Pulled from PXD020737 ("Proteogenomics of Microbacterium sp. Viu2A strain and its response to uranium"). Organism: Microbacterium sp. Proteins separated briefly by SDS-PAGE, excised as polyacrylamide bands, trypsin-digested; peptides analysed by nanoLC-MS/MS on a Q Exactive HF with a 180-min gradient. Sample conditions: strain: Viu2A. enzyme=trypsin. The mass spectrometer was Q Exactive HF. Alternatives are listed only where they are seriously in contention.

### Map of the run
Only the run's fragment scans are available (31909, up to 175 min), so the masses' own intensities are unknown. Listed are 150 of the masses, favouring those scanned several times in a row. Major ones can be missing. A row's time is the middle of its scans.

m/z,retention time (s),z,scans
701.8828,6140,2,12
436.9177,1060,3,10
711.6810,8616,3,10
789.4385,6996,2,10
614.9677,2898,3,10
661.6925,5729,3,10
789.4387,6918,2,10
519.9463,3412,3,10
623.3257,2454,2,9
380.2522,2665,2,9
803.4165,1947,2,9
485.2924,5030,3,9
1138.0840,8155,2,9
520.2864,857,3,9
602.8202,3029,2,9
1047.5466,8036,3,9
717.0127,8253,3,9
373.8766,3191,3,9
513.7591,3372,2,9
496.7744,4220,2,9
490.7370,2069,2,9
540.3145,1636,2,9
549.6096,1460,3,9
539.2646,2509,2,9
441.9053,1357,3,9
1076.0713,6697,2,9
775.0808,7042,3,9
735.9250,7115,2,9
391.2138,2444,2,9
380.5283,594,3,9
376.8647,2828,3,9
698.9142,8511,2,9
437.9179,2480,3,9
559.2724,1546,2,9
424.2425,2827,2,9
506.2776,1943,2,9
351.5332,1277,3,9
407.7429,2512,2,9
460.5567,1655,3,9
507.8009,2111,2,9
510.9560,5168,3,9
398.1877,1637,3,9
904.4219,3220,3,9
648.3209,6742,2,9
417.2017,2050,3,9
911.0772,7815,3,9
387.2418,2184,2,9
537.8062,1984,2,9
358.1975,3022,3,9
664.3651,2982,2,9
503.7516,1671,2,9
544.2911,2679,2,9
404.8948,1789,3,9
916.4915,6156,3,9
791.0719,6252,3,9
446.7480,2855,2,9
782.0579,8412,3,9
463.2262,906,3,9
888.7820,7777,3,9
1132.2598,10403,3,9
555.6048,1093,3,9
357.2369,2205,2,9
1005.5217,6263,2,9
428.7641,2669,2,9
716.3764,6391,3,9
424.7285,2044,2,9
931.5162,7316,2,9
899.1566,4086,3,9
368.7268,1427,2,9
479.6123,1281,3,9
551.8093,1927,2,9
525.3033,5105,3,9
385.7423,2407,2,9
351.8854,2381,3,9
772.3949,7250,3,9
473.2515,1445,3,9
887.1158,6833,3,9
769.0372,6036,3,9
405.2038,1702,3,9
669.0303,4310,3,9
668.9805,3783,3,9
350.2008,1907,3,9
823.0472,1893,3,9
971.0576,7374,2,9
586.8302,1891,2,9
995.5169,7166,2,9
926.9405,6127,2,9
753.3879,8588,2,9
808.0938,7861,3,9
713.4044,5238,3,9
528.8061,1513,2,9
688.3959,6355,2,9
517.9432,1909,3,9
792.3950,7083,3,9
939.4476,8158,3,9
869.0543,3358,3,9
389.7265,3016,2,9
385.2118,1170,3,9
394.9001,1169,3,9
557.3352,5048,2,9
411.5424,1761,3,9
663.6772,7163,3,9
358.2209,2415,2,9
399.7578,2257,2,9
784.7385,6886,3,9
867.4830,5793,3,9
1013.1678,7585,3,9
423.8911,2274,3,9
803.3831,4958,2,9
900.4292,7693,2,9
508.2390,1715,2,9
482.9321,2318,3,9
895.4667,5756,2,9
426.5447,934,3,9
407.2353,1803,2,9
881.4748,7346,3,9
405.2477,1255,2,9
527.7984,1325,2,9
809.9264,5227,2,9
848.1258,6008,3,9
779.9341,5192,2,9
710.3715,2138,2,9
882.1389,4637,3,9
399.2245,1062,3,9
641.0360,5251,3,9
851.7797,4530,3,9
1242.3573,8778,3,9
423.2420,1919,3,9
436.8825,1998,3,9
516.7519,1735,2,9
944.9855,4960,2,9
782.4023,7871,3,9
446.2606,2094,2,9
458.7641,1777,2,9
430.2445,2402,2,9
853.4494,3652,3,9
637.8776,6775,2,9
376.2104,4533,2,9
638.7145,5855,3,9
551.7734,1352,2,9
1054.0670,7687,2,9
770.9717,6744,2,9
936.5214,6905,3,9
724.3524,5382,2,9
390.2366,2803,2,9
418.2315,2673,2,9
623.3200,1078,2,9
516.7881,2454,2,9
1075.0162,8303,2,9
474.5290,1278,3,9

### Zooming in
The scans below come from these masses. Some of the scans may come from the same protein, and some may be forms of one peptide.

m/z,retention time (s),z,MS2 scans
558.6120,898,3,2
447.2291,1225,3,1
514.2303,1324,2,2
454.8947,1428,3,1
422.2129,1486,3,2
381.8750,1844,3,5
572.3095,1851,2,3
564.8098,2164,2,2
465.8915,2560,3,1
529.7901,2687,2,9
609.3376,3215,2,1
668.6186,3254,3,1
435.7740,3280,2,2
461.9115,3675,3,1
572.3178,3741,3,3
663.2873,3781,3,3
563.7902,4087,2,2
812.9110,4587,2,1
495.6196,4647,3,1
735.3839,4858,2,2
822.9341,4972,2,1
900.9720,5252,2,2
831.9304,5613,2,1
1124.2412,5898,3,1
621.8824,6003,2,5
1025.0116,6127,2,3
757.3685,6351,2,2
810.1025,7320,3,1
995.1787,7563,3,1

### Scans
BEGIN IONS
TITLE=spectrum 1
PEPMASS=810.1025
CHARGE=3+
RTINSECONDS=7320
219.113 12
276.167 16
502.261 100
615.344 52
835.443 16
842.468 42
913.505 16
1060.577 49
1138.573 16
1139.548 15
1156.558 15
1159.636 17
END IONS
First choice: VPYDPQIAGGGTIVFANLLPETR (good, 90%)
Annotated peaks: 219.113 -> int. FA, 276.167 -> y2, 502.261 -> y4, 615.344 -> y5, 842.468 -> y7, 913.505 -> y8, 1060.577 -> y9, 1156.558 -> b12, 1159.636 -> y10

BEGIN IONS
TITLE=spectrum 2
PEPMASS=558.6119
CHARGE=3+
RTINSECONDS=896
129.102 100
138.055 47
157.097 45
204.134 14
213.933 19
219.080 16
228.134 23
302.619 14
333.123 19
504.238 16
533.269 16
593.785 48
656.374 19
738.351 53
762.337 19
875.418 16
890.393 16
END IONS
First choice: VRDLTAQGANDSNNAK (good, 90%)
Annotated peaks: 129.102 -> y1-H2O, 533.269 -> y5, 656.374 -> b6, 762.337 -> y7, 890.393 -> y9
Probable co-eluting peptide: GVAM(+15.99)NPVDHPHGGGEGK/3 at m/z 558.93, with 157.097 -> b2, 204.134 -> y2, 228.134 -> b3, 504.238 -> y6, 738.351 -> y8, 875.418 -> y9

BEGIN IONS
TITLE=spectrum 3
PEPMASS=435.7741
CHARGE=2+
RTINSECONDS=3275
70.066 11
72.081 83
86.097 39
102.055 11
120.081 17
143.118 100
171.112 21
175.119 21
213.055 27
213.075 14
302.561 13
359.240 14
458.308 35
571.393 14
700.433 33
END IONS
First choice: AVEIVLAR (firm, 99%)
Annotated peaks: 72.081 -> imm(V), 86.097 -> imm(L/I), 102.055 -> imm(E), 143.118 -> a2, 171.112 -> b2, 175.119 -> y1, 359.240 -> y3, 458.308 -> y4, 571.393 -> y5, 700.433 -> y6

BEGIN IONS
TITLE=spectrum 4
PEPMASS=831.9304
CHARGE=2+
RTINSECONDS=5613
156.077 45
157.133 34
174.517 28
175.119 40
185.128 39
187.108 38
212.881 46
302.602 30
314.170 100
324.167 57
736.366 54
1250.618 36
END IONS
First choice: LAEVAGWTVPSVEPAH (good, 90%)
Annotated peaks: 156.077 -> y1, 157.133 -> a2, 185.128 -> b2, 187.108 -> int. SV, 314.170 -> b3, 324.167 -> y3, 736.366 -> y7, 1250.618 -> y12

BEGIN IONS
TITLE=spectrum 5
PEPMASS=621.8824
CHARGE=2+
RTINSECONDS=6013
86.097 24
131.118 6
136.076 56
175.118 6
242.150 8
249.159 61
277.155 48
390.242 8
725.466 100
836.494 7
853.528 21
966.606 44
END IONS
First choice: YLLQPNLLLR (good, 90%)
Annotated peaks: 86.097 -> imm(L/I), 136.076 -> imm(Y), 175.118 -> y1, 242.150 -> int. LQ, 249.159 -> a2, 277.155 -> b2, 390.242 -> b3, 725.466 -> y6, 836.494 -> y7-NH3, 853.528 -> y7, 966.606 -> y8

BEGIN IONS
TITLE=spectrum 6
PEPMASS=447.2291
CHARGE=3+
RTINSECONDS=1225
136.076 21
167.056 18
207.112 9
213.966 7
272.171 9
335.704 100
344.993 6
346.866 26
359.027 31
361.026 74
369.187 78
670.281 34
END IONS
First choice: EGDPRDERIPR (tentative, 60%)
Annotated peaks: 272.171 -> y2, 335.704 -> y5^2, 346.866 -> y8^3, 369.187 -> int. DPR, 670.281 -> b6

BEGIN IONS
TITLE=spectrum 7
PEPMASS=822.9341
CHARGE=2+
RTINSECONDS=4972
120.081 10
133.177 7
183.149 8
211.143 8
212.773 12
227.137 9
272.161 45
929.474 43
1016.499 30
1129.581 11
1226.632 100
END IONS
First choice: SAIFPLSPEQETVAR (good, 90%)
Annotated peaks: 120.081 -> imm(F), 183.149 -> int. PL-CO, 211.143 -> int. PL, 272.161 -> b3, 929.474 -> y8, 1016.499 -> y9, 1129.581 -> y10, 1226.632 -> y11

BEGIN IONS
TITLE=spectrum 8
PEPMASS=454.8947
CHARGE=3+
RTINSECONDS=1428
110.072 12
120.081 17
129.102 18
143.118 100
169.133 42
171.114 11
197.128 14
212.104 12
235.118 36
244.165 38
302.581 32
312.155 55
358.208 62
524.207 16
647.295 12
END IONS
First choice: GIPVDPHSSDPNK (good, 90%)
Annotated peaks: 110.072 -> imm(H), 129.102 -> y1-H2O, 143.118 -> a2, 169.133 -> int. PV-CO, 171.114 -> b2, 197.128 -> int. PV, 212.104 -> int. PN, 235.118 -> int. PH, 312.155 -> int. PVD, 358.208 -> y3, 524.207 -> int. PHSSD, 647.295 -> y6

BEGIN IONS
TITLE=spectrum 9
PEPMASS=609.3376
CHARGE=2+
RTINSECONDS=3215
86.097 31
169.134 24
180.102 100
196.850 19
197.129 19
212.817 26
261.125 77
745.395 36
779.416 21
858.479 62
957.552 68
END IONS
First choice: IM(+15.99)VLTNGAGGIR (good, 90%)
Annotated peaks: 86.097 -> imm(L/I), 197.129 -> b2-CH4SO, 261.125 -> b2, 745.395 -> b7, 858.479 -> y9, 957.552 -> y10

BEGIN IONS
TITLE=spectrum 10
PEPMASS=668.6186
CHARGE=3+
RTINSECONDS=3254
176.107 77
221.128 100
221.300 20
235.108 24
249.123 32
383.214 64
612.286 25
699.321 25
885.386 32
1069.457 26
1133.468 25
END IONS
First choice: FTFSSDSVTM(+15.99)DASGGDHAR (good, 90%)
Annotated peaks: 221.128 -> a2, 235.108 -> int. FS, 249.123 -> b2, 383.214 -> y3, 612.286 -> y6, 699.321 -> y7, 885.386 -> y9, 1133.468 -> y11

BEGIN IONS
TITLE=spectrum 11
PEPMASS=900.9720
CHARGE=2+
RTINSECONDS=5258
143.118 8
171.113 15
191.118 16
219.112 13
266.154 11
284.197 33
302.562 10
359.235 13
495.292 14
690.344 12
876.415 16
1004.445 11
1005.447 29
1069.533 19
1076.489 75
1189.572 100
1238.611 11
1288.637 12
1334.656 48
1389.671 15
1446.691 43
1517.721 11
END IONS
First choice: AVLAGTVIAEADESDLAR (firm, 99%)
Annotated peaks: 143.118 -> a2, 171.113 -> b2, 284.197 -> b3, 359.235 -> y3, 495.292 -> b6-H2O, 690.344 -> y6, 876.415 -> y8, 1005.447 -> y9, 1076.489 -> y10, 1189.572 -> y11, 1288.637 -> y12, 1389.671 -> y13, 1446.691 -> y14, 1517.721 -> y15

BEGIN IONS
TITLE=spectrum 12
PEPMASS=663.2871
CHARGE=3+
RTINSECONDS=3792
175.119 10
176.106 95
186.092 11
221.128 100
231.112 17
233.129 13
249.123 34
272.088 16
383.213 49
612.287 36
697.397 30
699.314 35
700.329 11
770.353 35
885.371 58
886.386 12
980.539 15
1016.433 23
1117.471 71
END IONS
Compared with scan 10, this peptide measures about 15.99 Da lighter. Recurring here: scan 10's b2, y3, y6, y7 and y9. Moved by the same mass: scan 10's y11 to 1117.471.
First choice: FTFSSDSVTMDASGGDHAR (firm, 99%)
Annotated peaks: 175.119 -> y1, 221.128 -> a2, 231.112 -> b2-H2O, 249.123 -> b2, 383.213 -> y3, 612.287 -> y6, 699.314 -> y7, 770.353 -> y8, 885.371 -> y9, 1016.433 -> y10, 1117.471 -> y11

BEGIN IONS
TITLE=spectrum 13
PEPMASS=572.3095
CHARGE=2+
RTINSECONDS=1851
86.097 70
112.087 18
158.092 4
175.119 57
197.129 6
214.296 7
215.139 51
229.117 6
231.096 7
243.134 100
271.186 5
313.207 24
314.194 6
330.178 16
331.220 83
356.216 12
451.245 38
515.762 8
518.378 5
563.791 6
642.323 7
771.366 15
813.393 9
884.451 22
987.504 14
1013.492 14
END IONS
First choice: IEIENVDRR (firm, 99%)
Annotated peaks: 86.097 -> imm(L/I), 112.087 -> imm(R-NH3), 158.092 -> y1-NH3, 175.119 -> y1, 215.139 -> a2, 243.134 -> b2, 313.207 -> y2-H2O, 314.194 -> y2-NH3, 330.178 -> y5^2, 331.220 -> y2, 356.216 -> b3, 451.245 -> y7^2, 515.762 -> y8^2, 563.791 -> parent-NH3^2, 642.323 -> y5-NH3, 771.366 -> y6-NH3, 813.393 -> b7, 884.451 -> y7-NH3, 1013.492 -> y8-NH3

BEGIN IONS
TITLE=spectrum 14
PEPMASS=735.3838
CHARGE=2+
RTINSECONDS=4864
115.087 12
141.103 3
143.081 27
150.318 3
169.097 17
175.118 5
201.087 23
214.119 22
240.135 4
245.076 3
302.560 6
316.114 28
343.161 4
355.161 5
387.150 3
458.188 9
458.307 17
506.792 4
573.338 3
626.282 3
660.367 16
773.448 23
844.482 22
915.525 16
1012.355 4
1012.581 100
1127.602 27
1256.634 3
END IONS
First choice: none found

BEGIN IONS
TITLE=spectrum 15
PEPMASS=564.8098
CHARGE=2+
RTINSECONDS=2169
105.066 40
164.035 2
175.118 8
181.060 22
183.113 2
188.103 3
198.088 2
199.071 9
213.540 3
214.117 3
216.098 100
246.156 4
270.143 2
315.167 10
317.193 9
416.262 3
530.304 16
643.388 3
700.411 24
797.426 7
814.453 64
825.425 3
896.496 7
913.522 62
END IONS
First choice: SQVNGLNVAAR (firm, 99%)
Annotated peaks: 175.118 -> y1, 188.103 -> a2, 198.088 -> b2-H2O, 199.071 -> b2-NH3, 214.117 -> int. VN, 216.098 -> b2, 246.156 -> y2, 315.167 -> b3, 317.193 -> y3, 416.262 -> y4, 530.304 -> y5, 643.388 -> y6, 700.411 -> y7, 797.426 -> y8-NH3, 814.453 -> y8, 896.496 -> y9-NH3, 913.522 -> y9

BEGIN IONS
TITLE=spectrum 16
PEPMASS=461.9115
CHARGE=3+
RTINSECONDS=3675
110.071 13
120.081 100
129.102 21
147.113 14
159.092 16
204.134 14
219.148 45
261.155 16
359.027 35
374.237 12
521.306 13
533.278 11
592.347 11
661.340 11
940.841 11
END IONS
First choice: TRFQQMAFLNK (firm, 99%)
Annotated peaks: 120.081 -> imm(F), 129.102 -> y1-H2O, 147.113 -> y1, 261.155 -> y2, 374.237 -> y3, 521.306 -> y4, 533.278 -> b4, 592.347 -> y5, 661.340 -> b5

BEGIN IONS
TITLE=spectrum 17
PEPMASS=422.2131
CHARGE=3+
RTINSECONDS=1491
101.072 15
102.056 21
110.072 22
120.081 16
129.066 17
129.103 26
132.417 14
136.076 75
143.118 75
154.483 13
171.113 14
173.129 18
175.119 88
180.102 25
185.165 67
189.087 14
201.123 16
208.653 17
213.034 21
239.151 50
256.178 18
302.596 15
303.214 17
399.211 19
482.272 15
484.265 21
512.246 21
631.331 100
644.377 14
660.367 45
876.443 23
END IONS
First choice: AGLM(+15.99)SEEDLKR (firm, 99%)
Annotated peaks: 101.072 -> a2, 102.056 -> imm(E), 129.066 -> b2, 175.119 -> y1, 208.653 -> y3^2, 303.214 -> y2, 512.246 -> y8^2, 660.367 -> y5, 876.443 -> y7

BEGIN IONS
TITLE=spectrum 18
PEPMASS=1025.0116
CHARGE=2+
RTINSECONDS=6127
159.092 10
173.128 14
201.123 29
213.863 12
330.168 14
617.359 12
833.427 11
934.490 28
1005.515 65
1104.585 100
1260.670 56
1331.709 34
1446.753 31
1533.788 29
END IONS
First choice: SLEWSDAGVVATTDELTVR (firm, 99%)
Annotated peaks: 159.092 -> imm(W), 173.128 -> a2, 201.123 -> b2, 330.168 -> b3, 617.359 -> y5, 833.427 -> y7, 934.490 -> y8, 1005.515 -> y9, 1104.585 -> y10, 1260.670 -> y12, 1331.709 -> y13, 1446.753 -> y14, 1533.788 -> y15

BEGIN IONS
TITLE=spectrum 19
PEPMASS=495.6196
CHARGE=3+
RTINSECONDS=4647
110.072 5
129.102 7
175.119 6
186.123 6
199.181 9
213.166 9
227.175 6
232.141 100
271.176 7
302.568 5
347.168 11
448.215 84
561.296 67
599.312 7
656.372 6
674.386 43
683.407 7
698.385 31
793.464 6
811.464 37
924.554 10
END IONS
First choice: GAGLGKDVLLLTDGR (firm, 99%)
Annotated peaks: 175.119 -> y1, 186.123 -> int. GK, 199.181 -> int. LL-CO, 227.175 -> int. LL, 232.141 -> y2, 347.168 -> y3, 448.215 -> y4, 561.296 -> y5, 599.312 -> b7, 656.372 -> y6-H2O, 674.386 -> y6, 698.385 -> b8, 793.464 -> b9-H2O, 811.464 -> b9, 924.554 -> b10

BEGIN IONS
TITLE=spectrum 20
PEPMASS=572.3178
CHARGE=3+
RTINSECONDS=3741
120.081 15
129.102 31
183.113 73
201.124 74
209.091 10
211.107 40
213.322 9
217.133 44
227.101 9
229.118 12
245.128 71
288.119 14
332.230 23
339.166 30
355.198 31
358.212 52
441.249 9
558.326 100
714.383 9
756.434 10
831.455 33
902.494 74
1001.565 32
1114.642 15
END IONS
First choice: EVQPFLVASSVPEKGK (good, 90%)
Annotated peaks: 120.081 -> imm(F), 129.102 -> y1-H2O, 201.124 -> a2, 209.091 -> int. PE-H2O, 211.107 -> b2-H2O, 217.133 -> int. PF-CO, 227.101 -> int. PE, 229.118 -> b2, 245.128 -> int. PF, 332.230 -> y3, 339.166 -> b3-H2O, 355.198 -> int. PEK, 358.212 -> int. PFL, 558.326 -> y5, 714.383 -> b6, 831.455 -> y8, 902.494 -> y9, 1001.565 -> y10, 1114.642 -> y11

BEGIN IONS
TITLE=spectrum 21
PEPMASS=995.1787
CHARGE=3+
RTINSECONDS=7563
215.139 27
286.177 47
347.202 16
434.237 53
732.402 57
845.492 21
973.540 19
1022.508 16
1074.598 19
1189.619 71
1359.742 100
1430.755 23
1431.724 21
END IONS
First choice: TLAATMTDAATYGTALAGIDTQIQAVSTAR (good, 90%)
Annotated peaks: 215.139 -> b2, 286.177 -> b3, 347.202 -> y3, 434.237 -> y4, 732.402 -> y7, 845.492 -> y8, 973.540 -> y9, 1074.598 -> y10, 1189.619 -> y11, 1359.742 -> y13, 1430.755 -> y14

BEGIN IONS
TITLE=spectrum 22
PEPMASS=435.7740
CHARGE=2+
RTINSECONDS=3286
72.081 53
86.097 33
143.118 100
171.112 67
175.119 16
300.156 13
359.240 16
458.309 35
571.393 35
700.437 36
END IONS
The same precursor as scan 3 and at about the same time. The peaks in common include scan 3's b2, y1, y3, y4, y5 and y6.
First choice: AVEIVLAR (firm, 99%)
Annotated peaks: 72.081 -> imm(V), 86.097 -> imm(L/I), 143.118 -> a2, 171.112 -> b2, 175.119 -> y1, 300.156 -> b3, 359.240 -> y3, 458.309 -> y4, 571.393 -> y5, 700.437 -> y6

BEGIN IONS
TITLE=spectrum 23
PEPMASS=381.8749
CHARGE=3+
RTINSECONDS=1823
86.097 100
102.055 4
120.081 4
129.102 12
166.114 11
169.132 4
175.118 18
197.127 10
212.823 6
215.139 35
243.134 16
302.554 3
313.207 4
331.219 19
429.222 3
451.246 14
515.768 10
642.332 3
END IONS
The same neutral mass as scan 13, at another charge and at about the same time. Shared peaks include that scan's b2, y1, y2, y7^2 and y8^2.
First choice: IEIENVDRR (firm, 99%)
Annotated peaks: 86.097 -> imm(L/I), 102.055 -> imm(E), 166.114 -> y2^2, 175.118 -> y1, 215.139 -> a2, 243.134 -> b2, 313.207 -> y2-H2O, 331.219 -> y2, 429.222 -> y3-NH3, 451.246 -> y7^2, 515.768 -> y8^2, 642.332 -> y5-NH3

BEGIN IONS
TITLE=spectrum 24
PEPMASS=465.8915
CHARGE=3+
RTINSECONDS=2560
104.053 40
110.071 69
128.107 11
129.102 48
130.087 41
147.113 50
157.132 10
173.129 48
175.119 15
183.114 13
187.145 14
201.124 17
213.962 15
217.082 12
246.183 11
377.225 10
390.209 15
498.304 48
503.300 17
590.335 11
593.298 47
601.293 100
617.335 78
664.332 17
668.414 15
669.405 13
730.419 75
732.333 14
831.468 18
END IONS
First choice: IRDTDMASEMVK (firm, 99%)
Annotated peaks: 104.053 -> imm(M), 129.102 -> y1-H2O, 130.087 -> y1-NH3, 147.113 -> y1, 246.183 -> y2, 377.225 -> y3, 593.298 -> y5, 601.293 -> b5, 664.332 -> y6, 732.333 -> b6
Probable co-eluting peptide: VTINLQSR/2 at m/z 465.77, with 175.119 -> y1, 201.124 -> b2, 390.209 -> y3, 617.335 -> y5, 730.419 -> y6, 831.468 -> y7

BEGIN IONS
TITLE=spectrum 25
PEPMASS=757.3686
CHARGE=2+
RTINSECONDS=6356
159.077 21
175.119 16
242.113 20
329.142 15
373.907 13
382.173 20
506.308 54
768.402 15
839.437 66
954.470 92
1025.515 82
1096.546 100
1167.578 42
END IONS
First choice: SASTAAADAFDAFLR (firm, 99%)
Annotated peaks: 159.077 -> b2, 175.119 -> y1, 329.142 -> b4-H2O, 506.308 -> y4, 768.402 -> y6, 839.437 -> y7, 954.470 -> y8, 1025.515 -> y9, 1096.546 -> y10, 1167.578 -> y11

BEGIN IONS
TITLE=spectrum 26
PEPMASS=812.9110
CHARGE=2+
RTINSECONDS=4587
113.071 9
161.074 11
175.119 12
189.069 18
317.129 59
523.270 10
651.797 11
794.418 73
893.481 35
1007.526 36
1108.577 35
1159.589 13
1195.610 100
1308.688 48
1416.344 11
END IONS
First choice: GMQISTNVSALNAYR (firm, 99%)
Annotated peaks: 161.074 -> a2, 175.119 -> y1, 189.069 -> b2, 317.129 -> b3, 523.270 -> y4, 794.418 -> y7, 893.481 -> y8, 1007.526 -> y9, 1108.577 -> y10, 1195.610 -> y11, 1308.688 -> y12

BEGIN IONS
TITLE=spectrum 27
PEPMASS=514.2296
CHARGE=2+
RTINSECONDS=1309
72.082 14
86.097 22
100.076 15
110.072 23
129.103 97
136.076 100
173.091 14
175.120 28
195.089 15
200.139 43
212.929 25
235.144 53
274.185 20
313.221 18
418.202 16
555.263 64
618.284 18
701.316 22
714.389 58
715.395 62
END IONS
First choice: YVM(+15.99)NDVDR (tentative, 50%)
Annotated peaks: 72.082 -> imm(V), 136.076 -> imm(Y), 175.120 -> y1, 235.144 -> a2, 618.284 -> y5, 701.316 -> y6-CH4SO

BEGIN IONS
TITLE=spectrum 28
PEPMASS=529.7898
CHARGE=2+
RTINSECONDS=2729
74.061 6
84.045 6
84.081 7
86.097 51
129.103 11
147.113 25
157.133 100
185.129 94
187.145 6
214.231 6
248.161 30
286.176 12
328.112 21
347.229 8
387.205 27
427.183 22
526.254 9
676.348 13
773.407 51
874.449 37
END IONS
First choice: ALTPDDVVTK (firm, 99%)
Annotated peaks: 74.061 -> imm(T), 84.081 -> imm(K-NH3), 86.097 -> imm(L/I), 129.103 -> y1-H2O, 147.113 -> y1, 157.133 -> a2, 185.129 -> b2, 248.161 -> y2, 286.176 -> b3, 328.112 -> int. PDD, 347.229 -> y3, 387.205 -> y7^2, 427.183 -> int. PDDV, 526.254 -> int. PDDVV, 676.348 -> y6, 773.407 -> y7, 874.449 -> y8

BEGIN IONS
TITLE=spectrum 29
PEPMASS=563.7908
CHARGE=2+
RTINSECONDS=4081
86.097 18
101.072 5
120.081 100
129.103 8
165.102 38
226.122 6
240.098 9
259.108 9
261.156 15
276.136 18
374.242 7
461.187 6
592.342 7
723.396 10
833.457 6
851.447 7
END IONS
Against scan 16, this peptide measures about 257.15 Da lighter. Recurring here: that scan's y2, y3 and y5. Moved by the same mass: scan 16's b4 to 276.136 (b2 here).
First choice: FQQMAFLNK (firm, 99%)
Annotated peaks: 86.097 -> imm(L/I), 101.072 -> imm(Q), 120.081 -> imm(F), 129.103 -> y1-H2O, 259.108 -> b2-NH3, 261.156 -> y2, 276.136 -> b2, 374.242 -> y3, 592.342 -> y5, 851.447 -> y7

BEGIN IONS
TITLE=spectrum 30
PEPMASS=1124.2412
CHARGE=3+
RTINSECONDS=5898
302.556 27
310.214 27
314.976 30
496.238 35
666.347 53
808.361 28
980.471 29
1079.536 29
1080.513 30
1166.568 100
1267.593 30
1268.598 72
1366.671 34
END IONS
First choice: VTFTSSDNANKLSPVLITSQTSVDQAGLDSFK (tentative, 60%)
Annotated peaks: 310.214 -> int. PVL, 496.238 -> y4, 666.347 -> y6, 980.471 -> y9, 1079.536 -> y10, 1166.568 -> y11, 1267.593 -> y12

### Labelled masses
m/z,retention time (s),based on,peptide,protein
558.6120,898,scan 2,VRDLTAQGANDSNNAK,Flagellin (A0AAD3X1E7)
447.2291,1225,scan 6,EGDPRDERIPR (uncertain),"Histidine kinase (A0ACD4B4X0), if the peptide is right"
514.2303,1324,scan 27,YVM(+15.99)NDVDR (only a guess),"ilvD, if the peptide is right"
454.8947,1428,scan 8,GIPVDPHSSDPNK,gyrB
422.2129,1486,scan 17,AGLM(+15.99)SEEDLKR,ilvD
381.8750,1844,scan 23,IEIENVDRR,efp
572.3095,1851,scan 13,IEIENVDRR,efp
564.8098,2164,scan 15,SQVNGLNVAAR,Flagellin (A0AAD3X1E7)
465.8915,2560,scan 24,IRDTDMASEMVK,Flagellin (A0AAD3X1E7)
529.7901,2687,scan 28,ALTPDDVVTK,DivIVA domain-containing protein (A0ACD4B9V8)
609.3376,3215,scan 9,IM(+15.99)VLTNGAGGIR,Purine-nucleoside phosphorylase (A0ACD4BA13)
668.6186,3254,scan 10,FTFSSDSVTM(+15.99)DASGGDHAR,Beta sliding clamp (A0A4Y4B4R4)
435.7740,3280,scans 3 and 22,AVEIVLAR,Histidine kinase (A0ACD4B4X0)
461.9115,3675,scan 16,TRFQQMAFLNK,gyrB
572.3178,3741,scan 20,EVQPFLVASSVPEKGK,Succinate dehydrogenase iron-sulfur subunit (A0ACD4B9V7)
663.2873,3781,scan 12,FTFSSDSVTMDASGGDHAR,Beta sliding clamp (A0A4Y4B4R4)
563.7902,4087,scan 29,FQQMAFLNK,gyrB
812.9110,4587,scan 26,GMQISTNVSALNAYR,Flagellin (A0AAD3X1E7)
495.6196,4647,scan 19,GAGLGKDVLLLTDGR,ilvD
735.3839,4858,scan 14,no label,-
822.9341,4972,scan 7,SAIFPLSPEQETVAR,msrA
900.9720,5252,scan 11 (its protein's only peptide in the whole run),AVLAGTVIAEADESDLAR,DUF427 domain-containing protein (A0AAD3X1X7) (rests on one peptide)
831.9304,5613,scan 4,LAEVAGWTVPSVEPAH,DUF1254 domain-containing protein (A0AAD3X3B3)
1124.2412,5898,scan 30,VTFTSSDNANKLSPVLITSQTSVDQAGLDSFK (uncertain),"Beta sliding clamp (A0A4Y4B4R4), if the peptide is right"
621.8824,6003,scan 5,YLLQPNLLLR,Beta sliding clamp (A0A4Y4B4R4)
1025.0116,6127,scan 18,SLEWSDAGVVATTDELTVR,FAD-dependent oxidoreductase (A0ACD4B479)
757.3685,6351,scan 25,SASTAAADAFDAFLR,hisS
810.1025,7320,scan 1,VPYDPQIAGGGTIVFANLLPETR,AAA family ATPase (A0AAD3X890)
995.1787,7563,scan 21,TLAATMTDAATYGTALAGIDTQIQAVSTAR,Flagellin (A0AAD3X1E7)

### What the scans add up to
- Scans 2, 15, 21, 24 and 26: 5 peptides of Flagellin (F6W70_14100, A0AAD3X1E7, Microbacterium maritypicum). These scans cover residues 2-16, 56-66, 92-107, 175-204 and 235-246 of its 276 residues.
- Scans 5, 10 and 12: 2 peptides of Beta sliding clamp (MLI01_01620, A0A4Y4B4R4, Microbacterium maritypicum). These scans cover residues 283-301 and 371-380 of its 380 residues. Scan 30 may belong here too.
- Scans 8, 16 and 29: 3 peptides of DNA gyrase subunit B (gyrB, A0A4Y4B511, Microbacterium maritypicum). These scans cover residues 105-117 and 219-229 of its 689 residues.
- Scans 17 and 19: 2 peptides of Dihydroxy-acid dehydratase (ilvD, A0AAD3X7C0, Microbacterium maritypicum). These scans cover residues 189-199 and 472-486 of its 572 residues. Scan 27 may belong here too.